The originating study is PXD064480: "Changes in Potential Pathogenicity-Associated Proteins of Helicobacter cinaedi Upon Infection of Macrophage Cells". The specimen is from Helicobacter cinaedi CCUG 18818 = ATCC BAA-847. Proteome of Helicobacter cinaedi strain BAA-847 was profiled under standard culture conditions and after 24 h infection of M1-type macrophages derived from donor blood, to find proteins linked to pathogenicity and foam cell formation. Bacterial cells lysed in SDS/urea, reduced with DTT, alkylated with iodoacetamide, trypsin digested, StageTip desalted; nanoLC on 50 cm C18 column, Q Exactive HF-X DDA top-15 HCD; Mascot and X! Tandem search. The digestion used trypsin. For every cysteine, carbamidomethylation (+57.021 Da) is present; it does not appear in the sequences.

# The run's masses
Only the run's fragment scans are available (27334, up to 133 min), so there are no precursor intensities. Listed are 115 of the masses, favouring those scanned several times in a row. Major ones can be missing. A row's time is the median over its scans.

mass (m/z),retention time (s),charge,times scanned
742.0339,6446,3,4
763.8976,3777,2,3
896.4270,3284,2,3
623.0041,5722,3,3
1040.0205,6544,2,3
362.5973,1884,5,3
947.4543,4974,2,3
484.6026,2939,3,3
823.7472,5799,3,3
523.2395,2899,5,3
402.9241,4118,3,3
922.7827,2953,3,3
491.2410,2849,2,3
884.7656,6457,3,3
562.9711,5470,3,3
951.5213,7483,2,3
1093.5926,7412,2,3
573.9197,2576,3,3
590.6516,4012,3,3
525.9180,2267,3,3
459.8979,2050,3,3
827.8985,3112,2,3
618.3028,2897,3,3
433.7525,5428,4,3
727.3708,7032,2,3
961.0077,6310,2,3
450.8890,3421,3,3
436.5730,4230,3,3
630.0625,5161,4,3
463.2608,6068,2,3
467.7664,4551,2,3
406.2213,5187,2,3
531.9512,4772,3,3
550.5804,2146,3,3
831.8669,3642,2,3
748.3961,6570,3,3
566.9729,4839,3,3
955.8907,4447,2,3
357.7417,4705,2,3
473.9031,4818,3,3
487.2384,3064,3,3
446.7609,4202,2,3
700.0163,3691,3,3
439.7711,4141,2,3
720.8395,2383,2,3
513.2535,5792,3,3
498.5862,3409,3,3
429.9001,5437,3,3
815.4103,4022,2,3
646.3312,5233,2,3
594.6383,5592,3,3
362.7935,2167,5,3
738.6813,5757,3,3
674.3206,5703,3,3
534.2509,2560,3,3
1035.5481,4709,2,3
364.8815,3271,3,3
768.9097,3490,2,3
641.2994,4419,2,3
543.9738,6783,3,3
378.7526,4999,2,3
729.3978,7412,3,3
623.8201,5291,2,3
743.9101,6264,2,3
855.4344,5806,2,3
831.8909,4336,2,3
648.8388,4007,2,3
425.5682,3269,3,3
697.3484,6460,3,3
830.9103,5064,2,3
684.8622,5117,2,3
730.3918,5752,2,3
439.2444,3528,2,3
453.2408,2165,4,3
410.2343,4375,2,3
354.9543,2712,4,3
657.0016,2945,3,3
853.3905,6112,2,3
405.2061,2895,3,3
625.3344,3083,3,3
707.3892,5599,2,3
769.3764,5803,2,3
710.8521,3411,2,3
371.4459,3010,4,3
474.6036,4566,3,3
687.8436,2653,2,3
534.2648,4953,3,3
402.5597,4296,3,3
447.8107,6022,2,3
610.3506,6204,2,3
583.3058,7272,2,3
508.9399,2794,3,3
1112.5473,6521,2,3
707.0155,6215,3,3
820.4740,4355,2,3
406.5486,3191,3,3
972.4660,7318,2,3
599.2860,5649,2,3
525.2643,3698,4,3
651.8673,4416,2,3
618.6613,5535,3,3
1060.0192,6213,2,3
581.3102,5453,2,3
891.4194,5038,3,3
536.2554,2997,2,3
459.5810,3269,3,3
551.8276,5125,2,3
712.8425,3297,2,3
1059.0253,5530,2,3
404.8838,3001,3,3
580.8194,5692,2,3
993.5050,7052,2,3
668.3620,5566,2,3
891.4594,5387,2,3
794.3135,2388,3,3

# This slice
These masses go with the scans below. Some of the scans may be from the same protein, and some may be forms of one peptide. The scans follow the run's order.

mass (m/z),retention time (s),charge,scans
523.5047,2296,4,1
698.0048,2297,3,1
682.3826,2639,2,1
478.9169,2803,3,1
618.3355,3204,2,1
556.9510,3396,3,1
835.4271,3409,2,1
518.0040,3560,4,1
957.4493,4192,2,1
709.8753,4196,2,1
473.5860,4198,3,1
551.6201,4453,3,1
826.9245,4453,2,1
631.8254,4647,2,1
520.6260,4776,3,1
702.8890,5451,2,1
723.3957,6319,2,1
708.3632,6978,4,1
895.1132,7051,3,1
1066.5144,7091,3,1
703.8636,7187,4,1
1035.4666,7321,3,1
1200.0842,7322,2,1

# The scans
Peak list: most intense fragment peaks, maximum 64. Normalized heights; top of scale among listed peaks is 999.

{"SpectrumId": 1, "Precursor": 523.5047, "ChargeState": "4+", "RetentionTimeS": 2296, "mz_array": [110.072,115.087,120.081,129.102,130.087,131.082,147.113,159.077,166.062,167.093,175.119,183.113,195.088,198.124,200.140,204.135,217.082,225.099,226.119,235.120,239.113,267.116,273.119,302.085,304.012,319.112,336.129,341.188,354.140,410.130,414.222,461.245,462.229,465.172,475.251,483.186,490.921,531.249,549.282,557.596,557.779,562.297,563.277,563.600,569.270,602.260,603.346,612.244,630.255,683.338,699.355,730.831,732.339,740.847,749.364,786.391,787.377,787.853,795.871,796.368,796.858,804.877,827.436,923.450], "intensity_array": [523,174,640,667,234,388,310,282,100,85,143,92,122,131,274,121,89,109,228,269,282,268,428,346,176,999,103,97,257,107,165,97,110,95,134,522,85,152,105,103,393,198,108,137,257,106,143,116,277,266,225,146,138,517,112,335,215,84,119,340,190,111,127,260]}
Ions assigned:
mz,ion
175.119,y1 +R
461.245,y4 +ANT
562.297,y5 +T
699.355,y6 +H
786.391,y7 +S
923.450,y8 +H
462.229,y8^2
683.338,y12^2
740.847,y13^2 +N[+0.9840]
804.877,y14^2 +Q
569.270,y15^3 +P
159.077,b2 +SA
273.119,b3 +N
732.339,y13-NH3^2
795.871,y14-H2O^2
796.368,y14-NH3^2
131.082,a2
110.072,Imm-H
Matches:
1. SANLPQN[+0.9840]SQNLHSHTANTR (fairly high, 95%)
Source protein: Dihydroxy-acid dehydratase (ilvD, A0AAI8QGD6)

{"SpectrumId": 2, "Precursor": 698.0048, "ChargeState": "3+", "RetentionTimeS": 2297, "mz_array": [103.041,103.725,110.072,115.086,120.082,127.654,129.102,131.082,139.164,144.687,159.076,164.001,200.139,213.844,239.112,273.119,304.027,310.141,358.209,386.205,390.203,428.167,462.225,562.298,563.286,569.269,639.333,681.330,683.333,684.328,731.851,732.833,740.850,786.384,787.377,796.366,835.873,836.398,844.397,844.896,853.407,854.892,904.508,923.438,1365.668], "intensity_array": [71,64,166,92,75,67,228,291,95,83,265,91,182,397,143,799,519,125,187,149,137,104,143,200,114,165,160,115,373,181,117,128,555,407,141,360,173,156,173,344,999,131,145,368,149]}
Ions assigned:
mz,ion
390.203,y3 +NTR
562.298,y5 +TA
786.384,y7 +SH
923.438,y8 +H
462.225,y8^2
1365.668,y12
683.333,y12^2
740.850,y13^2 +N[+0.9840]
853.407,y15^2 +PQ
159.076,b2 +SA
273.119,b3 +N
386.205,b4 +L
681.330,y6-H2O
731.851,y13-H2O^2
796.366,y14-NH3^2
844.397,y15-H2O^2
844.896,y15-NH3^2
131.082,a2
358.209,a4
239.112,internal HT
110.072,Imm-H
Matches:
1. SANLPQN[+0.9840]SQNLHSHTANTR with an M+1 precursor (fairly high, 90%)
Source protein: Dihydroxy-acid dehydratase (ilvD, A0AAI8QGD6)

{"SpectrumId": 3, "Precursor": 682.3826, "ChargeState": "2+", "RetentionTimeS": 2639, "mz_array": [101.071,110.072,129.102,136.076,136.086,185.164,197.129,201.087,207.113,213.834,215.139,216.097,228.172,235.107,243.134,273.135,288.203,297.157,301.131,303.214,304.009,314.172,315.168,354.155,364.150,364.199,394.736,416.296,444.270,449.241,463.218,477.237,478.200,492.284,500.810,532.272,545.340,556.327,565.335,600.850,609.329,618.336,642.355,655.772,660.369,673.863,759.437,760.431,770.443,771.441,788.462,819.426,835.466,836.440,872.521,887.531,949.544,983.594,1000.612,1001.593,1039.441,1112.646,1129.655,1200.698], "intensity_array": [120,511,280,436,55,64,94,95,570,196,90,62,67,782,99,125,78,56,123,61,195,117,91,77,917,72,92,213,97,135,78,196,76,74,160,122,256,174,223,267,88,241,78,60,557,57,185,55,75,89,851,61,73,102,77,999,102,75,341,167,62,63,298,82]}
Ions assigned:
mz,ion
303.214,y2 +RK
416.296,y3 +I
545.340,y4 +E
660.369,y5 +D
788.462,y6 +K
394.736,y6^2
887.531,y7 +V
444.270,y7^2
1000.612,y8 +I
500.810,y8^2
1129.655,y9 +E
565.335,y9^2
1200.698,y10 +A
600.850,y10^2
235.107,b2 +YA
364.150,b3 +E
477.237,b4 +I
819.426,b7 +VKD
609.329,b10^2 +EIR
129.102,y1-H2O
642.355,y5-H2O
770.443,y6-H2O
771.441,y6-NH3
983.594,y8-NH3
556.327,y9-H2O^2
207.113,a2
449.241,a4
673.863,p-NH3^2
201.087,internal AE
215.139,internal EI-CO
228.172,internal VK
243.134,internal EI
314.172,internal AEI
136.076,Imm-Y
Matches:
1. YAEIVKDEIRK (high, 99%)
Source protein: Dihydroxy-acid dehydratase (ilvD, A0AAI8QGD6)

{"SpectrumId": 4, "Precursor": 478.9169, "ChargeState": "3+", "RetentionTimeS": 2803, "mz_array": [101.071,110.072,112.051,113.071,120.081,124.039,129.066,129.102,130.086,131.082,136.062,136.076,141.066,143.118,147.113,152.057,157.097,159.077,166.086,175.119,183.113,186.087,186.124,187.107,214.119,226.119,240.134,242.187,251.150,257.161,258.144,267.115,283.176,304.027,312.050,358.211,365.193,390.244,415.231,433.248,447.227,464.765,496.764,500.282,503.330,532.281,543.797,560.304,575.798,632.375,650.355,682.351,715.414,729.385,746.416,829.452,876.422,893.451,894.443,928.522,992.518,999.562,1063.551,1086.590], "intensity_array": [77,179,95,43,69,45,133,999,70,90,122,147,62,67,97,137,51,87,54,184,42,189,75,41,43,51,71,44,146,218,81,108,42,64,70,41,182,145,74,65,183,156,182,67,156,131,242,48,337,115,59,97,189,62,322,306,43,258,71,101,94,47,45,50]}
Ions assigned:
mz,ion
175.119,y1 +R
390.244,y3 +SK
503.330,y4 +I
632.375,y5 +E
746.416,y6 +N
893.451,y7 +M[+15.9949]
447.227,y7^2
992.518,y8 +V
496.764,y8^2
1063.551,y9 +A
532.281,y9^2
575.798,y10^2 +S
682.351,y13^2 +GGV
129.066,b2 +AG
186.087,b3 +G
729.385,y6-NH3
365.193,y6-NH3^2
829.452,y7-CH4SO
876.422,y7-NH3
415.231,y7-CH4SO^2
928.522,y8-CH4SO
464.765,y8-CH4SO^2
999.562,y9-CH4SO
500.282,y9-CH4SO^2
1086.590,y10-CH4SO
543.797,y10-CH4SO^2
650.355,y13-CH4SO^2
101.071,a2
214.119,internal GGV
240.134,internal VSA-H2O
258.144,internal VSA
Matches:
1. AGGVSAVM[+15.9949]NEISKR (high, 99%)
Source protein: Dihydroxy-acid dehydratase (ilvD, A0AAI8QGD6)

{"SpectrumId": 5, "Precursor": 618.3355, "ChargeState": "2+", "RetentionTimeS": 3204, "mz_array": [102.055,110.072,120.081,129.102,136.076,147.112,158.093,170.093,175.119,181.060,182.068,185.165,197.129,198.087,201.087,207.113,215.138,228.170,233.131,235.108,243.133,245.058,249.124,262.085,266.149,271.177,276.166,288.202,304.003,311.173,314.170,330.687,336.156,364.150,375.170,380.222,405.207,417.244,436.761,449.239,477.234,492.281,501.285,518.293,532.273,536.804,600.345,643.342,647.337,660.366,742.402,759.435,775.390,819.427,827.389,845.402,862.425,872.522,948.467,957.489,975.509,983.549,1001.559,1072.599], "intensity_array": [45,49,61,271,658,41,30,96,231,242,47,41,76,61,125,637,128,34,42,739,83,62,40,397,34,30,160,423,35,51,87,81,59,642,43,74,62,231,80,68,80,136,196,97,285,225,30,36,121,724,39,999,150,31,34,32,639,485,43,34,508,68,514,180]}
Compared with scan 3, this peptide measures about 128.09 Da lighter. The peaks in common include scan 3's b2, b3, b4 and b7. Moved by the same mass: scan 3's y2 to 175.119 (y1 here), y3 to 288.202 (y2 here), y4 to 417.244 (y3 here), y5 to 532.273 (y4 here), y6 to 660.366 (y5 here).
Ions assigned:
mz,ion
175.119,y1 +R
288.202,y2 +I
417.244,y3 +E
532.273,y4 +D
660.366,y5 +K
330.687,y5^2
759.435,y6 +V
380.222,y6^2
872.522,y7 +I
436.761,y7^2
1001.559,y8 +E
501.285,y8^2
1072.599,y9 +A
536.804,y9^2
235.108,b2 +YA
364.150,b3 +E
477.234,b4 +I
819.427,b7 +VKD
948.467,b8 +E
158.093,y1-NH3
271.177,y2-NH3
643.342,y5-NH3
742.402,y6-NH3
983.549,y8-H2O
492.281,y8-H2O^2
207.113,a2
336.156,a3
449.239,a4
201.087,internal AE
215.138,internal EI-CO
228.170,internal VK
243.133,internal EI
314.170,internal AEI
102.055,Imm-E
136.076,Imm-Y
Matches:
1. YAEIVKDEIR (high, 99%)
Source protein: Dihydroxy-acid dehydratase (ilvD, A0AAI8QGD6)
Likely co-fragmented peptide: NM[+15.9949]ISQELETR, 2+, precursor 618.80. Ions: b2 262.085, y2 276.166, b3 375.170, y3 405.207, y4 518.293, y5 647.337, y6 775.390, y7 862.425, y8 975.509

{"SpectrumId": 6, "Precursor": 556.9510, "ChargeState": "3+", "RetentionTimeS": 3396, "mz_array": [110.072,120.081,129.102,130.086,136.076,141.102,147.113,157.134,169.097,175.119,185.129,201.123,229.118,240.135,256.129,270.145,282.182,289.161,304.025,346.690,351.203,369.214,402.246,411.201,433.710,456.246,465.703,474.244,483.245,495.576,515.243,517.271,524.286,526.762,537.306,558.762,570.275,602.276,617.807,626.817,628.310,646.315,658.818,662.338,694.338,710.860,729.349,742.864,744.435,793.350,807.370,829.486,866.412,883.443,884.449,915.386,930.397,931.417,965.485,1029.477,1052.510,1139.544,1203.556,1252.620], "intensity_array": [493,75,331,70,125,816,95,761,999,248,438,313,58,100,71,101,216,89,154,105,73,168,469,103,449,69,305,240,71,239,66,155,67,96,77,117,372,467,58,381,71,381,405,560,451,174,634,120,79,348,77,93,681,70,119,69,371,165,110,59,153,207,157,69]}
Ions assigned:
mz,ion
175.119,y1 +R
289.161,y2 +N
402.246,y3 +I
517.271,y4 +D
646.315,y5 +E
793.350,y6 +M[+15.9949]
465.703,y7^2 +H
1029.477,y8 +V
515.243,y8^2
558.762,y9^2 +S
1203.556,y10 +S
602.276,y10^2
658.818,y11^2 +L
694.338,y12^2 +A
742.864,y13^2 +P
495.576,y13^3
185.129,b2 +IA
282.182,b3 +P
628.310,y5-H2O
729.349,y6-CH4SO
866.412,y7-CH4SO
433.710,y7-CH4SO^2
965.485,y8-CH4SO
483.245,y8-CH4SO^2
1052.510,y9-CH4SO
526.762,y9-CH4SO^2
1139.544,y10-CH4SO
570.275,y10-CH4SO^2
1252.620,y11-CH4SO
626.817,y11-CH4SO^2
662.338,y12-CH4SO^2
710.860,y13-CH4SO^2
157.134,a2
141.102,internal AP-CO
169.097,internal AP
201.123,internal LS
229.118,internal DI
240.135,internal APA
369.214,internal PALS
411.201,internal SSVH
456.246,internal PALSS
110.072,Imm-H
Matches:
1. IAPALSSVHM[+15.9949]EDINR (high, 99%)
Source protein: Dihydroxy-acid dehydratase (ilvD, A0AAI8QGD6)

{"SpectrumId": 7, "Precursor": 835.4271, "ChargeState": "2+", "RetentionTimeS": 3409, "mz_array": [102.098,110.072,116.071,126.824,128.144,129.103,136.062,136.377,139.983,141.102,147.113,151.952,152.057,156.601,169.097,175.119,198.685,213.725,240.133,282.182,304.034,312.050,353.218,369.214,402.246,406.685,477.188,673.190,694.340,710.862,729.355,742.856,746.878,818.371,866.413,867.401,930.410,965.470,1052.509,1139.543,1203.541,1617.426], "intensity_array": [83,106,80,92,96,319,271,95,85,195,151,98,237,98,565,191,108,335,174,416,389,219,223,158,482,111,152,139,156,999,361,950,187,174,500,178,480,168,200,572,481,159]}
Ions assigned:
mz,ion
175.119,y1 +R
402.246,y3 +IN
930.410,y7
1203.541,y10 +SSV
694.340,y12^2 +AL
742.856,y13^2 +P
282.182,b3 +IAP
353.218,b4 +A
729.355,y6-CH4SO
866.413,y7-CH4SO
1052.509,y9-CH4SO
1139.543,y10-CH4SO
710.862,y13-CH4SO^2
240.133,internal APA
369.214,internal PALS
110.072,Imm-H
Matches:
1. IAPALSSVHM[+15.9949]EDINR with an M+1 precursor (high, 99%)
Source protein: Dihydroxy-acid dehydratase (ilvD, A0AAI8QGD6)

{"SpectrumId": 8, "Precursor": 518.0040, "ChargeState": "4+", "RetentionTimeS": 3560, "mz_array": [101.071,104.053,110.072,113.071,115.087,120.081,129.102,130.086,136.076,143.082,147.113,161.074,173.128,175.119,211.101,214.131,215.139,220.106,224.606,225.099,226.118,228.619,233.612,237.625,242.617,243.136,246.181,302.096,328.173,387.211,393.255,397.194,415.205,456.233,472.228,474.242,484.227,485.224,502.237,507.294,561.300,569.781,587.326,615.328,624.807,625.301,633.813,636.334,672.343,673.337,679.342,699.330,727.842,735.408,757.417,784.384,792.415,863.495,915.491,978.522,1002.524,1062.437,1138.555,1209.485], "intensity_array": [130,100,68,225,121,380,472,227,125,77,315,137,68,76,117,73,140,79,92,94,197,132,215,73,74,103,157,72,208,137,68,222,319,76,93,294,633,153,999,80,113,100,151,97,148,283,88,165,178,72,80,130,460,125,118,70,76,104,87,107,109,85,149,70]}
Ions assigned:
mz,ion
147.113,y1 +K
246.181,y2 +V
507.294,y4 +NF
636.334,y5 +E
735.408,y6 +V
863.495,y7 +K
978.522,y8 +D
1138.555,y9 +C
569.781,y9^2
633.813,y10^2 +Q
699.330,y11^2 +M
727.842,y12^2 +G
784.384,y13^2 +L
214.131,b2 +RG
328.173,b3 +N
415.205,b4 +S
502.237,b5 +S
615.328,b6 +L
672.343,b7 +G
129.102,y1-H2O
130.086,y1-NH3
624.807,y10-H2O^2
625.301,y10-NH3^2
397.194,b4-H2O
484.227,b5-H2O
242.617,b5-H2O^2
387.211,a4
474.242,a5
587.326,a6
101.071,Imm-Q
104.053,Imm-M
120.081,Imm-F
Matches:
1. RGNSSLGMQCDKVENFVK (high, 99%)
Source protein: Dihydroxy-acid dehydratase (ilvD, A0AAI8QGD6)

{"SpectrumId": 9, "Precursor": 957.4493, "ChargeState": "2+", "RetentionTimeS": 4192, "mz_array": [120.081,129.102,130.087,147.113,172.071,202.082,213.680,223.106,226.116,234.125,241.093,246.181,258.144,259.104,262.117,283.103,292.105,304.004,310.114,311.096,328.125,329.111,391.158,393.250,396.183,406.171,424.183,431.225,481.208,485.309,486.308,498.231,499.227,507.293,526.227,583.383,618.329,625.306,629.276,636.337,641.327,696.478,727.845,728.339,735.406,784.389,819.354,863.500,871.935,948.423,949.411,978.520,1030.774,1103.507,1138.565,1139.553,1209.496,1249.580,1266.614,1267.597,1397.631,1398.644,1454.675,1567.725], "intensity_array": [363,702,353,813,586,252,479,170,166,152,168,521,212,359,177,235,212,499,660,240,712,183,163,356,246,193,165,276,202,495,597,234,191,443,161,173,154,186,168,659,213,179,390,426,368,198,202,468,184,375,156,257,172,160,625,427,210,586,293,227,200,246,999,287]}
Ions assigned:
mz,ion
147.113,y1 +K
246.181,y2 +V
393.250,y3 +F
507.293,y4 +N
636.337,y5 +E
735.406,y6 +V
863.500,y7 +K
978.520,y8 +D
1138.565,y9 +C
1266.614,y10 +Q
1454.675,y12 +GM
727.845,y12^2
784.389,y13^2 +L
172.071,b2 +GN
259.104,b3 +S
129.102,y1-H2O
130.087,y1-NH3
618.329,y5-H2O
1249.580,y10-NH3
625.306,y10-NH3^2
241.093,b3-H2O
328.125,b4-H2O
329.111,b4-NH3
498.231,b6-H2O
629.276,b7-H2O
948.423,p-NH3^2
202.082,internal NS
234.125,internal NF-CO
258.144,internal SLG
262.117,internal NF
120.081,Imm-F
Matches:
1. GNSSLGMQCDKVENFVK with an M+1 precursor (high, 99%)
Source protein: Dihydroxy-acid dehydratase (ilvD, A0AAI8QGD6)

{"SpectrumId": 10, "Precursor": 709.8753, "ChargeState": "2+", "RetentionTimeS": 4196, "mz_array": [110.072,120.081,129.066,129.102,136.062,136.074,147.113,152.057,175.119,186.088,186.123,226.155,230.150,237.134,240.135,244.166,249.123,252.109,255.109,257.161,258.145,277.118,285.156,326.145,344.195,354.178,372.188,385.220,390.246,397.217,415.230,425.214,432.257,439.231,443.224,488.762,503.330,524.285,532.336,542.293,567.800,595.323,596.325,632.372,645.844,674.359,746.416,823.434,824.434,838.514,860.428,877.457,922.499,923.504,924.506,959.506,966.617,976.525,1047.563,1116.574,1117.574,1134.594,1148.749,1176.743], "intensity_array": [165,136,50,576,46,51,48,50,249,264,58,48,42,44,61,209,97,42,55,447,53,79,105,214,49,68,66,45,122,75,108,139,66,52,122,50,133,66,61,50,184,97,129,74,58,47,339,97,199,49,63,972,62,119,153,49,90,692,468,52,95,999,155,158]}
Relative to scan 4, this peptide measures about 15.99 Da lighter. Shared peaks include scan 4's b2, b3, y1, y3, y4, y5 and y6. Shifted by that mass, divided by the ion's charge: scan 4's y7 to 877.457, y7^2 to 439.231, y8 to 976.525, y8^2 to 488.762, y9 to 1047.563.
Ions assigned:
mz,ion
175.119,y1 +R
390.246,y3 +SK
503.330,y4 +I
632.372,y5 +E
746.416,y6 +N
877.457,y7 +M
439.231,y7^2
976.525,y8 +V
488.762,y8^2
1047.563,y9 +A
524.285,y9^2
1134.594,y10 +S
567.800,y10^2
645.844,y12^2 +GV
674.359,y13^2 +G
129.066,b2 +AG
186.088,b3 +G
285.156,b4 +V
372.188,b5 +S
443.224,b6 +A
542.293,b7 +V
860.428,y7-NH3
959.506,y8-NH3
1116.574,y10-H2O
1117.574,y10-NH3
354.178,b5-H2O
425.214,b6-H2O
257.161,a4
344.195,a5
415.230,a6
240.135,internal VSA-H2O
258.145,internal VSA
Matches:
1. AGGVSAVMNEISKR (high, 99%)
Source protein: Dihydroxy-acid dehydratase (ilvD, A0AAI8QGD6)

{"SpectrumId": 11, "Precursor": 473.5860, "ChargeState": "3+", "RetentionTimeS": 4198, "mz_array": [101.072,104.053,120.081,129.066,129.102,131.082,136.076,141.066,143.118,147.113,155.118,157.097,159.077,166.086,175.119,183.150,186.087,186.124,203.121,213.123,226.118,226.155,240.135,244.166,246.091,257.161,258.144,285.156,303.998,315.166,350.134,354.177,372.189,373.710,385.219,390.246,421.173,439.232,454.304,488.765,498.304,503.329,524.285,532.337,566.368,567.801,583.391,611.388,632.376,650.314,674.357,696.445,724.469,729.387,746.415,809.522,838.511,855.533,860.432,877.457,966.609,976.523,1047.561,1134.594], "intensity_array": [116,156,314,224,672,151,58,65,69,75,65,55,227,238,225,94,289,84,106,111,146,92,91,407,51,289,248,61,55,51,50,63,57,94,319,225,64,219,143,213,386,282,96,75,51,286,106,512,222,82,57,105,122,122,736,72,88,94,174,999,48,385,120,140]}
Same neutral mass as scan 10, at another charge and at about the same time. Recurring here: that scan's y7^2, y8, y8^2, y9, y9^2, y10, y10^2 and y13^2.
Ions assigned:
mz,ion
175.119,y1 +R
390.246,y3 +SK
503.329,y4 +I
632.376,y5 +E
746.415,y6 +N
373.710,y6^2
877.457,y7 +M
439.232,y7^2
976.523,y8 +V
488.765,y8^2
1047.561,y9 +A
524.285,y9^2
1134.594,y10 +S
567.801,y10^2
674.357,y13^2 +GGV
129.066,b2 +AG
186.087,b3 +G
285.156,b4 +V
372.189,b5 +S
729.387,y6-NH3
860.432,y7-NH3
354.177,b5-H2O
101.072,a2
257.161,a4
129.102,internal GV-CO
131.082,internal SA-CO
141.066,internal SA-H2O
157.097,internal GV
159.077,internal SA
240.135,internal VSA-H2O
246.091,internal MN
258.144,internal VSA
315.166,internal GVSA
104.053,Imm-M
Matches:
1. AGGVSAVMNEISKR (high, 99%)
Source protein: Dihydroxy-acid dehydratase (ilvD, A0AAI8QGD6)
Likely co-fragmented peptide: RLDLLINKPIPK, 3+, precursor 473.97. Ions: y1 147.113, y2 244.166, b3 385.219, y4 454.304, b4 498.304, b5 611.388, y6 696.445, b6 724.469, y7 809.522, b7 838.511, b8 966.609

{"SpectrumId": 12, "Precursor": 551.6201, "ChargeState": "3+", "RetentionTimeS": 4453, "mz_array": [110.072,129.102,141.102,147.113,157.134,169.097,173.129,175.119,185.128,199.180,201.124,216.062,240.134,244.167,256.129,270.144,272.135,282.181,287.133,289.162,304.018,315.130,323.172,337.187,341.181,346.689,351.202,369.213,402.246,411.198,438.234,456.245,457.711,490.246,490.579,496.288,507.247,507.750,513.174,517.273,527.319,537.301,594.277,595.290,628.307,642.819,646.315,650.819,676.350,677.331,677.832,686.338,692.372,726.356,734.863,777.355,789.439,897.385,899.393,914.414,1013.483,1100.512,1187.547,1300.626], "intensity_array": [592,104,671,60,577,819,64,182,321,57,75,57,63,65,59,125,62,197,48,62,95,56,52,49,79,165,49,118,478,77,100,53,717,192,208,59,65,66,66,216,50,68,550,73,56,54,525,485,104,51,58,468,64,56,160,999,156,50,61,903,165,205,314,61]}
Against scan 6, the neutral mass is about 15.99 Da lighter. Recurring here: that scan's b2, b3, y1, y2, y3, y4 and y5. Shifted by that mass, divided by the ion's charge: that scan's y6 to 777.355, y7^2 to 457.711, y8 to 1013.483, y8^2 to 507.247, y10 to 1187.547.
Ions assigned:
mz,ion
175.119,y1 +R
289.162,y2 +N
402.246,y3 +I
517.273,y4 +D
646.315,y5 +E
777.355,y6 +M
914.414,y7 +H
457.711,y7^2
1013.483,y8 +V
507.247,y8^2
1100.512,y9 +S
1187.547,y10 +S
594.277,y10^2
1300.626,y11 +L
650.819,y11^2
686.338,y12^2 +A
734.863,y13^2 +P
490.246,y13^3
185.128,b2 +IA
282.181,b3 +P
272.135,y2-NH3
628.307,y5-H2O
897.385,y7-NH3
677.331,y12-H2O^2
726.356,y13-NH3^2
157.134,a2
141.102,internal AP-CO
169.097,internal AP
173.129,internal LS-CO
201.124,internal LS
240.134,internal APA
369.213,internal PALS
411.198,internal SSVH
456.245,internal PALSS
513.174,internal HMED
110.072,Imm-H
490.579,y13^3 M+1
507.750,y8^2 M+1
677.832,y12-H2O^2 M+1
Matches:
1. IAPALSSVHMEDINR (high, 99%)
Source protein: Dihydroxy-acid dehydratase (ilvD, A0AAI8QGD6)

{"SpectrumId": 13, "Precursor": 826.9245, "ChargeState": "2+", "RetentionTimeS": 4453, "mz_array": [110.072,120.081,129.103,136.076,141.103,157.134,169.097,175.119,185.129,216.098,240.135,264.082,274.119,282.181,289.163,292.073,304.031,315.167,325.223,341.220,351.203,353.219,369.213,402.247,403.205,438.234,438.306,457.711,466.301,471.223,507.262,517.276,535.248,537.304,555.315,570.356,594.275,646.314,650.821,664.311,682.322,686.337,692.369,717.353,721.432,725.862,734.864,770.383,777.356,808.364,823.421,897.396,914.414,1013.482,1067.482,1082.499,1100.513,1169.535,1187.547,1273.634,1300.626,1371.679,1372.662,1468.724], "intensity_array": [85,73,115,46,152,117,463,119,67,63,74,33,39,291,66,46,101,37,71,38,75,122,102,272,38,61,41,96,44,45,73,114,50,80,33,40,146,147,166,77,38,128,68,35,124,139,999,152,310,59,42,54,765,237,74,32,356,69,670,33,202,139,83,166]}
The same neutral mass as scan 12, at another charge and at about the same time. The peaks in common include that scan's y8, y9, y10, y10^2, y11, y11^2, y12^2 and y13^2.
Ions assigned:
mz,ion
175.119,y1 +R
289.163,y2 +N
402.247,y3 +I
517.276,y4 +D
646.314,y5 +E
777.356,y6 +M
914.414,y7 +H
457.711,y7^2
1013.482,y8 +V
1100.513,y9 +S
1187.547,y10 +S
594.275,y10^2
1300.626,y11 +L
650.821,y11^2
1371.679,y12 +A
686.337,y12^2
1468.724,y13 +P
734.864,y13^2
770.383,y14^2 +A
185.129,b2 +IA
282.181,b3 +P
353.219,b4 +A
466.301,b5 +L
897.396,y7-NH3
1082.499,y9-H2O
1169.535,y10-H2O
725.862,y13-H2O^2
721.432,b8-H2O
157.134,a2
325.223,a4
438.306,a5
141.103,internal AP-CO
169.097,internal AP
240.135,internal APA
369.213,internal PALS
555.315,internal PALSSV
110.072,Imm-H
Matches:
1. IAPALSSVHMEDINR (high, 99%)
Source protein: Dihydroxy-acid dehydratase (ilvD, A0AAI8QGD6)

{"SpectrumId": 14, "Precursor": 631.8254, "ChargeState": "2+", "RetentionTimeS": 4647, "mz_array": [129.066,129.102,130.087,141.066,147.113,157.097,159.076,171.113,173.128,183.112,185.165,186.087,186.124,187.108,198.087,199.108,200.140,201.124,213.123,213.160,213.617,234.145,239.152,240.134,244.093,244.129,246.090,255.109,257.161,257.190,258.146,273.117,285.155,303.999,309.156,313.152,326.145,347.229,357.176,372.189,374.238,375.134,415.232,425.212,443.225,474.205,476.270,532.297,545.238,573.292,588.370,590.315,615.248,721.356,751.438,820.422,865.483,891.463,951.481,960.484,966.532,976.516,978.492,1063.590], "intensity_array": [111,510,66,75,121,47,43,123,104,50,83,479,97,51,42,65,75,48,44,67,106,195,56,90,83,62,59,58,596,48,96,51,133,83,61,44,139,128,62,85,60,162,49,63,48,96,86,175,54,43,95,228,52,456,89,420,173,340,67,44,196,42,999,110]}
Relative to scan 10, this peptide measures about 156.10 Da lighter. Shared peaks include scan 10's b2, b3, b4, b5 and b6. Moved by the same mass: that scan's y3 to 234.145 (y2 here), y4 to 347.229 (y3 here), y5 to 476.270 (y4 here), y6 to 590.315 (y5 here), y7 to 721.356 (y6 here).
Ions assigned:
mz,ion
147.113,y1 +K
234.145,y2 +S
347.229,y3 +I
476.270,y4 +E
590.315,y5 +N
721.356,y6 +M
820.422,y7 +V
891.463,y8 +A
978.492,y9 +S
129.066,b2 +AG
186.087,b3 +G
285.155,b4 +V
372.189,b5 +S
443.225,b6 +A
129.102,y1-H2O
130.087,y1-NH3
573.292,y5-NH3
960.484,y9-H2O
425.212,b6-H2O
257.161,a4
415.232,a6
141.066,internal SA-H2O
157.097,internal GV
159.076,internal SA
171.113,internal AV
187.108,internal VS
240.134,internal VSA-H2O
244.093,internal NE
244.129,internal GVS
246.090,internal MN
258.146,internal VSA
357.176,internal NEI
375.134,internal MNE
474.205,internal VMNE
Matches:
1. AGGVSAVMNEISK (high, 99%)
Source protein: Dihydroxy-acid dehydratase (ilvD, A0AAI8QGD6)
Likely co-fragmented peptide: ISPTNYTLNIK, 2+, precursor 632.35. Ions: b2 201.124, y3 374.238, y5 588.370, y6 751.438, y7 865.483, y8 966.532

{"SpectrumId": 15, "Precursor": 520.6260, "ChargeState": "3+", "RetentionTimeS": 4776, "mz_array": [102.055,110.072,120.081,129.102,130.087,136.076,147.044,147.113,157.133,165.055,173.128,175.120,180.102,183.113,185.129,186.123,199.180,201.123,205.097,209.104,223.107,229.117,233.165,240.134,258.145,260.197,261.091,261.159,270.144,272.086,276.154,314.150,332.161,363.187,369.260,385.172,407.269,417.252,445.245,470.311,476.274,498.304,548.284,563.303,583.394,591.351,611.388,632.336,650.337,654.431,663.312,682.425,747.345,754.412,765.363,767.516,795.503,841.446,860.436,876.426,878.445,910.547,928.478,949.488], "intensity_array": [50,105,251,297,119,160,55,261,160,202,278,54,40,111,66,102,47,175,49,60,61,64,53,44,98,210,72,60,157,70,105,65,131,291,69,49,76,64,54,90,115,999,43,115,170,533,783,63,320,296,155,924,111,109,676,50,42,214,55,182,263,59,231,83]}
Ions assigned:
mz,ion
147.113,y1 +K
276.154,y2 +E
363.187,y3 +S
476.274,y4 +L
563.303,y5 +S
650.337,y6 +S
765.363,y7 +D
878.445,y8 +L
949.488,y9 +A
369.260,b3 +RIV
498.304,b4 +E
611.388,b5 +I
682.425,b6 +A
795.503,b7 +L
129.102,y1-H2O
130.087,y1-NH3
258.145,y2-H2O
747.345,y7-H2O
860.436,y8-H2O
470.311,a4
583.394,a5
654.431,a6
767.516,a7
157.133,internal IA-CO
185.129,internal IA
229.117,internal VE
102.055,Imm-E
Matches:
1. RIVEIALDSSLSEK (high, 99%)
Source protein: Dihydroxy-acid dehydratase (ilvD, A0AAI8QGD6)
Likely co-fragmented peptide: LSSYPSFIK, 2+, precursor 521.29. Ions: b2 201.123, y2 260.197, y5 591.351, y6 754.412, y7 841.446, y8 928.478

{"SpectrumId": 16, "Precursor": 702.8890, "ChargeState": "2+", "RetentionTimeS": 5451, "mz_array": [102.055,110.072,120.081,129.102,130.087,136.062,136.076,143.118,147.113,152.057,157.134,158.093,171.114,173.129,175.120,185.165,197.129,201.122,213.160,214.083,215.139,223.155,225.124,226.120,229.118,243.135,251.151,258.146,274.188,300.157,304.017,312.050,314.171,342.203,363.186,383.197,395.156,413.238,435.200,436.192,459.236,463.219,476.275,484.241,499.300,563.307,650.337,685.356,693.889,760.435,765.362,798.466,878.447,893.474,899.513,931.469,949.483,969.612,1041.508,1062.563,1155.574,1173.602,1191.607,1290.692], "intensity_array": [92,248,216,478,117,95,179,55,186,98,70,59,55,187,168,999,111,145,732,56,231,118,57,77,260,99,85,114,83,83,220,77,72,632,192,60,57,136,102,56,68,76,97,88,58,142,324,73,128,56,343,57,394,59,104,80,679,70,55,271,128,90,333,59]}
Ions assigned:
mz,ion
147.113,y1 +K
363.186,y3 +SE
476.275,y4 +L
563.307,y5 +S
650.337,y6 +S
765.362,y7 +D
878.447,y8 +L
949.483,y9 +A
1062.563,y10 +I
1191.607,y11 +E
1290.692,y12 +V
213.160,b2 +IV
342.203,b3 +E
129.102,y1-H2O
130.087,y1-NH3
258.146,y2-H2O
931.469,y9-H2O
1173.602,y11-H2O
185.165,a2
173.129,internal SL-CO
201.122,internal SL
215.139,internal EI-CO
225.124,internal EI-H2O
229.118,internal VE
243.135,internal EI
300.157,internal ALD
314.171,internal EIA
413.238,internal VEIA
102.055,Imm-E
Matches:
1. IVEIALDSSLSEK with an M+1 precursor (high, 99%)
Source protein: Dihydroxy-acid dehydratase (ilvD, A0AAI8QGD6)

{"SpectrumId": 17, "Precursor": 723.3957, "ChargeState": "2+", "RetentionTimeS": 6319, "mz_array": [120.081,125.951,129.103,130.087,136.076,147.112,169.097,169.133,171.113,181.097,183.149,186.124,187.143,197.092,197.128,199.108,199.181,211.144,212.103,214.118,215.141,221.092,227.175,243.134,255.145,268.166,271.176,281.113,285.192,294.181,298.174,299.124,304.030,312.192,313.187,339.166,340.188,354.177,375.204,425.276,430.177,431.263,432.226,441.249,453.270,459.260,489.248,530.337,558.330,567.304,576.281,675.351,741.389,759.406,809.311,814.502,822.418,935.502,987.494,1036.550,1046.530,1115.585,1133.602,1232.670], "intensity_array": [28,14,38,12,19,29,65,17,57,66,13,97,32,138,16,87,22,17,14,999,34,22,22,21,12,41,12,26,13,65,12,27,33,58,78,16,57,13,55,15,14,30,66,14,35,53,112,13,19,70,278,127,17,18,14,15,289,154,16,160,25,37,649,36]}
Ions assigned:
mz,ion
147.112,y1 +K
375.204,y3 +PM
432.226,y4 +G
489.248,y5 +G
576.281,y6 +S
675.351,y7 +V
822.418,y8 +F
935.502,y9 +I
1036.550,y10 +T
1133.602,y11 +P
567.304,y11^2
1232.670,y12 +V
214.118,b2 +VN
313.187,b3 +V
129.103,y1-H2O
130.087,y1-NH3
1115.585,y11-H2O
197.092,b2-NH3
186.124,a2
285.192,a3
169.133,internal VP-CO
171.113,internal PT-CO
181.097,internal PT-H2O
197.128,internal VP
199.108,internal PT
212.103,internal GGP
294.181,internal PTI-H2O
298.174,internal VPT
312.192,internal PTI
459.260,internal PTIF
558.330,internal PTIFV
120.081,Imm-F
Matches:
1. VNVPTIFVSGGPMK (high, 99%)
Source protein: Dihydroxy-acid dehydratase (ilvD, A0AAI8QGD6)

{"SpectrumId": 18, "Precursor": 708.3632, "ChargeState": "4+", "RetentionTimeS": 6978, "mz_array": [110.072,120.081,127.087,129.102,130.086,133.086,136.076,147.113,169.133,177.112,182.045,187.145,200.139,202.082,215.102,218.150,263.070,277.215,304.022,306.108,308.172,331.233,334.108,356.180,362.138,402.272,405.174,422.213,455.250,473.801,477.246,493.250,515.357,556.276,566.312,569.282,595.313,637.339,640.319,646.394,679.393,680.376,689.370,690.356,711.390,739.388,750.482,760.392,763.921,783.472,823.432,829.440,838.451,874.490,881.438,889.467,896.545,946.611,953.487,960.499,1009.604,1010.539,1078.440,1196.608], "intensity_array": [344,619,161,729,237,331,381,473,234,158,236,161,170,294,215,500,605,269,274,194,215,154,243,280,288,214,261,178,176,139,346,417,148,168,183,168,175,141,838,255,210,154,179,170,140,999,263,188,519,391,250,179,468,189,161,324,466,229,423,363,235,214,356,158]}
Ions assigned:
mz,ion
147.113,y1 +K
218.150,y2 +A
331.233,y3 +I
402.272,y4 +A
515.357,y5 +L
646.394,y6 +M
896.545,y8 +LH
763.921,y15^2
829.440,y16^2 +M
308.172,b3 +AVH
422.213,b4 +N
493.250,b5 +A
640.319,b6 +F
739.388,b7 +V
838.451,b8 +V
953.487,b9 +D
477.246,b9^2
129.102,y1-H2O
130.086,y1-NH3
200.139,y2-H2O
711.390,a7
202.082,internal GGS
215.102,internal VD
263.070,internal DM[+15.9949]
334.108,internal DM[+15.9949]A
362.138,internal VDM[+15.9949]
110.072,Imm-H
120.081,Imm-F
Matches:
1. AVHNAFVVDM[+15.9949]AMGGSTNTILHMLAIAK with an M+2 precursor (fairly high, 85%)
2. AVHNAFVVDMAM[+15.9949]GGSTNTILHMLAIAK with an M+2 precursor (very low, 10%)
Source protein: Dihydroxy-acid dehydratase (ilvD, A0AAI8QGD6)

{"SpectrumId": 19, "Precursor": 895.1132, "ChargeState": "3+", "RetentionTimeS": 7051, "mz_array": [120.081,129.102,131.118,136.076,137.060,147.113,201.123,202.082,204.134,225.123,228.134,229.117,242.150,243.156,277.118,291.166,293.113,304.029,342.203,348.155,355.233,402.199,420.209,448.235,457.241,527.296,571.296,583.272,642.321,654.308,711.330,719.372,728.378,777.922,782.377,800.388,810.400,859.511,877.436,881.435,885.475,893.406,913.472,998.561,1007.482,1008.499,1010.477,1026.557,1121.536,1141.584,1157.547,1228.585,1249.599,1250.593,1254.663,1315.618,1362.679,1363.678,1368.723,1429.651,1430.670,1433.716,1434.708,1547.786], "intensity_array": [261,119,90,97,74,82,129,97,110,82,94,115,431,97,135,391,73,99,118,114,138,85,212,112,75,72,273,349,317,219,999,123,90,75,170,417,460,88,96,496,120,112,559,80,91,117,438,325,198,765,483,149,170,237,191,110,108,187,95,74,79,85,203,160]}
Ions assigned:
mz,ion
147.113,y1 +K
204.134,y2 +G
291.166,y3 +S
420.209,y4 +E
583.272,y5 +Y
654.308,y6 +A
711.330,y7 +G
810.400,y8 +V
881.435,y9 +A
1010.477,y10 +E
1157.547,y11 +F
1228.585,y12 +A
1315.618,y13 +S
1429.651,y14 +N
527.296,b5
642.321,b6 +D
800.388,b8 +GT
913.472,b9 +I
457.241,b9^2
1026.557,b10 +L
1141.584,b11 +D
571.296,b11^2
1254.663,b12 +L
1368.723,b13 +N
728.378,b14^2 +S
129.102,y1-H2O
402.199,y4-H2O
782.377,b8-H2O
448.235,b9-H2O^2
719.372,b14-H2O^2
885.475,a9
998.561,a10
201.123,internal LD-CO
202.082,internal NS
228.134,internal LN
229.117,internal LD
277.118,internal FE
293.113,internal YE
342.203,internal ILD
348.155,internal AFE
120.081,Imm-F
136.076,Imm-Y
Matches:
1. AGRLEDGTILDLNSAFEAVGAYESGK (high, 99%)
Source protein: Dihydroxy-acid dehydratase (ilvD, A0AAI8QGD6)

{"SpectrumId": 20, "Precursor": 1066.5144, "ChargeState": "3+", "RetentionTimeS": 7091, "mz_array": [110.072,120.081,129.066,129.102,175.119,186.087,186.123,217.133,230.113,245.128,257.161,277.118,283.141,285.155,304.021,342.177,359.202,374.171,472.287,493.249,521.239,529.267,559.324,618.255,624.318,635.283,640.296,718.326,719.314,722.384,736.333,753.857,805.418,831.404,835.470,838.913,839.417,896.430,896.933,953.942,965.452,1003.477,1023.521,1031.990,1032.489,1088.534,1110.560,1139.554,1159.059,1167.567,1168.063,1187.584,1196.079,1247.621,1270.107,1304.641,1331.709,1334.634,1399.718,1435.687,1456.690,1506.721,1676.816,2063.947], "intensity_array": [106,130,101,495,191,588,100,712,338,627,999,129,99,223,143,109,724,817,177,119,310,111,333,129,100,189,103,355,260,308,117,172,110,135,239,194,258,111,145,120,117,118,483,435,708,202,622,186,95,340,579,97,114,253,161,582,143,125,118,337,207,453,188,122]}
Ions assigned:
mz,ion
175.119,y1 +R
359.202,y3 +PS
472.287,y4 +L
559.324,y5 +S
722.384,y6 +Y
835.470,y7 +L
1023.521,y9 +GM
1110.560,y10 +S
1247.621,y11 +H
624.318,y11^2
1304.641,y12 +G
1435.687,y13 +M
1506.721,y14 +A
753.857,y14^2
1676.816,y16 +GI
838.913,y16^2
896.430,y17^2 +D
953.942,y18^2 +D
1003.477,y19^2 +V
1031.990,y20^2 +G
1088.534,y21^2 +I
1270.107,y24^2 +FN[+0.9840]T
1334.634,y25^2 +E
1456.690,y27^2 +PF
129.066,b2 +AG
186.087,b3 +G
285.155,b4 +V
245.128,y2-NH3
342.177,y3-NH3
257.161,a4
277.118,internal FE
374.171,internal PFE
521.239,internal PFEF
110.072,Imm-H
120.081,Imm-F
839.417,y16^2 M+1
896.933,y17^2 M+1
1032.489,y20^2 M+1
Matches:
1. AGGVPFEFN[+0.9840]TIGVDDGIAMGHSGMLYSLPSR with an M+1 precursor (low, 50%)
2. AGGVPFEFNTIGVDDGIAMGHSGMLYSLPSR with an M+2 precursor (low, 40%)
Source protein: Dihydroxy-acid dehydratase (ilvD, A0AAI8QGD6)

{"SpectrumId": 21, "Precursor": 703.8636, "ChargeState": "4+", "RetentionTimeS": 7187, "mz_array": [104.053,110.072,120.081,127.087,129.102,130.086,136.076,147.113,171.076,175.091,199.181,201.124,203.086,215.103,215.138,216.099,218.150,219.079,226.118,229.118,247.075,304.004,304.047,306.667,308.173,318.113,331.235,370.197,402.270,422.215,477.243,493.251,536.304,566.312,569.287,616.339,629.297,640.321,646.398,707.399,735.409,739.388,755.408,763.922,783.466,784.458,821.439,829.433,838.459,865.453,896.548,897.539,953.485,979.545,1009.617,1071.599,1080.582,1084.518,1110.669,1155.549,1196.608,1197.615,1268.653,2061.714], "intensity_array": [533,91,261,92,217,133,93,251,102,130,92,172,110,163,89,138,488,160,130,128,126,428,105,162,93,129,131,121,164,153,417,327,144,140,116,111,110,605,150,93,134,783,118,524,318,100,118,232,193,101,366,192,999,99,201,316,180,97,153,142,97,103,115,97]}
Ions assigned:
mz,ion
147.113,y1 +K
218.150,y2 +A
331.235,y3 +I
402.270,y4 +A
646.398,y6 +ML
783.466,y7 +H
896.548,y8 +L
1009.617,y9 +I
1110.669,y10 +T
735.409,y14^2
763.922,y15^2 +G
829.433,y16^2 +M
308.173,b3 +AVH
422.215,b4 +N
493.251,b5 +A
640.321,b6 +F
739.388,b7 +V
370.197,b7^2
838.459,b8 +V
953.485,b9 +D
477.243,b9^2
1084.518,b10 +M
1155.549,b11 +A
129.102,y1-H2O
130.086,y1-NH3
201.124,y2-NH3
755.408,y15-NH3^2
821.439,b8-NH3
569.287,b11-H2O^2
175.091,internal MA-CO
203.086,internal MA
215.103,internal VD
215.138,internal TI
216.099,internal TN
219.079,internal DM-CO
247.075,internal DM
318.113,internal DMA
104.053,Imm-M
110.072,Imm-H
120.081,Imm-F
Matches:
1. AVHNAFVVDMAMGGSTNTILHMLAIAK (high, 99%)
Source protein: Dihydroxy-acid dehydratase (ilvD, A0AAI8QGD6)

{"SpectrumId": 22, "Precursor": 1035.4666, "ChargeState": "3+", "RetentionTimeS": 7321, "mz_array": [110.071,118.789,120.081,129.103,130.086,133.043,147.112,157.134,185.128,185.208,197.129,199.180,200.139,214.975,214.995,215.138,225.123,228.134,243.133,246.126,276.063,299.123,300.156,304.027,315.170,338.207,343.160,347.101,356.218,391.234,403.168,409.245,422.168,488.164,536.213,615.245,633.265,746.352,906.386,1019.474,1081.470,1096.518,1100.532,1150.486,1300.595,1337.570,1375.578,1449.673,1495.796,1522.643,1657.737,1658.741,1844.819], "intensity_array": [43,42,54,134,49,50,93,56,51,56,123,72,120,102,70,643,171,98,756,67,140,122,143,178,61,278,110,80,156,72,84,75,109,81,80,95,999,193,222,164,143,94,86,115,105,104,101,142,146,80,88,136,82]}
Ions assigned:
mz,ion
147.112,y1 +K
422.168,y3 +CD
536.213,y4 +N
633.265,y5 +P
746.352,y6 +L
906.386,y7 +C
1019.474,y8 +I
1150.486,y9 +M
1449.673,y12 +LDA
1657.737,y14 +HA
243.133,b2 +EL
356.218,b3 +I
129.103,y1-H2O
130.086,y1-NH3
615.245,y5-H2O
225.123,b2-H2O
338.207,b3-H2O
409.245,b4-H2O
215.138,a2
157.134,internal IA-CO
185.128,internal IA
276.063,internal DC
300.156,internal IAD
347.101,internal ADC
110.071,Imm-H
133.043,Imm-C(cam)
1658.741,y14 M+1
Matches:
1. ELIADCIESVMN[+0.9840]AHALDAMICLPNCDK (fairly high, 85%)
Source protein: Dihydroxy-acid dehydratase (ilvD, A0AAI8QGD6)

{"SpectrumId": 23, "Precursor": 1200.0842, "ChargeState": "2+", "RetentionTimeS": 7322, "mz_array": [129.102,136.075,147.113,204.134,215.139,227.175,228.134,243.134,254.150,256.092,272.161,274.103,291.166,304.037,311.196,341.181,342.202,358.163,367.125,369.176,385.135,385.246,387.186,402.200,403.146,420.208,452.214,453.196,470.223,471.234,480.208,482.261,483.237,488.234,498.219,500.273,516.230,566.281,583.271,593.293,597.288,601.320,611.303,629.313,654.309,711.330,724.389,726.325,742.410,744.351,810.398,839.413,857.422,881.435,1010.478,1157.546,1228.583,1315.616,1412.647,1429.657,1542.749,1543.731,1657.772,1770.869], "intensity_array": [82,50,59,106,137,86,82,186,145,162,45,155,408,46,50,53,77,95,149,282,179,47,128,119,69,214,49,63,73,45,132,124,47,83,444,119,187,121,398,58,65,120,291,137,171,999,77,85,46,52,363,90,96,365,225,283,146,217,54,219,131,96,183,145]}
Compared with scan 19, the neutral mass is about 284.16 Da lighter. Shared peaks include scan 19's y7, y8, y9, y10, y11, y12, y13 and y14. Shifted by that mass: that scan's b5 to 243.134 (b2 here), b6 to 358.163 (b3 here), b8 to 516.230 (b5 here), b9 to 629.313 (b6 here), b11 to 857.422 (b8 here).
Ions assigned:
mz,ion
147.113,y1 +K
204.134,y2 +G
291.166,y3 +S
420.208,y4 +E
583.271,y5 +Y
654.309,y6 +A
711.330,y7 +G
810.398,y8 +V
881.435,y9 +A
1010.478,y10 +E
1157.546,y11 +F
1228.583,y12 +A
1315.616,y13 +S
1429.657,y14 +N
1542.749,y15 +L
1657.772,y16 +D
243.134,b2 +LE
358.163,b3 +D
516.230,b5 +GT
629.313,b6 +I
857.422,b8 +LD
129.102,y1-H2O
402.200,y4-H2O
498.219,b5-H2O
611.303,b6-H2O
724.389,b7-H2O
839.413,b8-H2O
215.139,a2
488.234,a5
601.320,a6
227.175,internal IL
228.134,internal LN
254.150,internal GTI-H2O
256.092,internal DGT-H2O
272.161,internal GTI
274.103,internal DGT
342.202,internal ILD
385.246,internal GTIL
387.186,internal DGTI
403.146,internal EDGT
136.075,Imm-Y
Matches:
1. LEDGTILDLNSAFEAVGAYESGK (high, 99%)
Source protein: Dihydroxy-acid dehydratase (ilvD, A0AAI8QGD6)

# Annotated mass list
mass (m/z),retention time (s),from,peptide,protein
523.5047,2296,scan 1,SANLPQN[+0.9840]SQNLHSHTANTR,ilvD
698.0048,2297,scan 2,SANLPQN[+0.9840]SQNLHSHTANTR with an M+1 precursor,ilvD
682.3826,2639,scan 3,YAEIVKDEIRK,ilvD
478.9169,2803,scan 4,AGGVSAVM[+15.9949]NEISKR,ilvD
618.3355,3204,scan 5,YAEIVKDEIR,ilvD
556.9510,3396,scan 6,IAPALSSVHM[+15.9949]EDINR,ilvD
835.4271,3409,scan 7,IAPALSSVHM[+15.9949]EDINR with an M+1 precursor,ilvD
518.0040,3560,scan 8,RGNSSLGMQCDKVENFVK,ilvD
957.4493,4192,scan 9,GNSSLGMQCDKVENFVK with an M+1 precursor,ilvD
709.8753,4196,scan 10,AGGVSAVMNEISKR,ilvD
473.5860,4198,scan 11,AGGVSAVMNEISKR,ilvD
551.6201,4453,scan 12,IAPALSSVHMEDINR,ilvD
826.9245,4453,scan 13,IAPALSSVHMEDINR,ilvD
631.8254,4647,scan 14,AGGVSAVMNEISK,ilvD
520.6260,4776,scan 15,RIVEIALDSSLSEK,ilvD
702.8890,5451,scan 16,IVEIALDSSLSEK with an M+1 precursor,ilvD
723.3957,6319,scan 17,VNVPTIFVSGGPMK,ilvD
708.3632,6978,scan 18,AVHNAFVVDM[+15.9949]AMGGSTNTILHMLAIAK with an M+2 precursor (site uncertain),ilvD
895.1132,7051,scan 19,AGRLEDGTILDLNSAFEAVGAYESGK,ilvD
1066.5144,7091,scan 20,AGGVPFEFN[+0.9840]TIGVDDGIAMGHSGMLYSLPSR with an M+1 precursor (uncertain),ilvD
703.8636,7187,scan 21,AVHNAFVVDMAMGGSTNTILHMLAIAK,ilvD
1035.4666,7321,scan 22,ELIADCIESVMN[+0.9840]AHALDAMICLPNCDK,ilvD
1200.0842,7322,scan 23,LEDGTILDLNSAFEAVGAYESGK,ilvD

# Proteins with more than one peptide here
- Scans 1, 2, 3, 4, 5, 6, 7, 8, 9, 10, 11, 12, 13, 14, 15, 16, 17, 18, 19, 20, 21, 22 and 23: 16 peptides of Dihydroxy-acid dehydratase (ilvD, A0AAI8QGD6). These scans cover residues 53-121, 133-172, 235-248, 259-285, 309-354 and 360-378 of its 683 residues.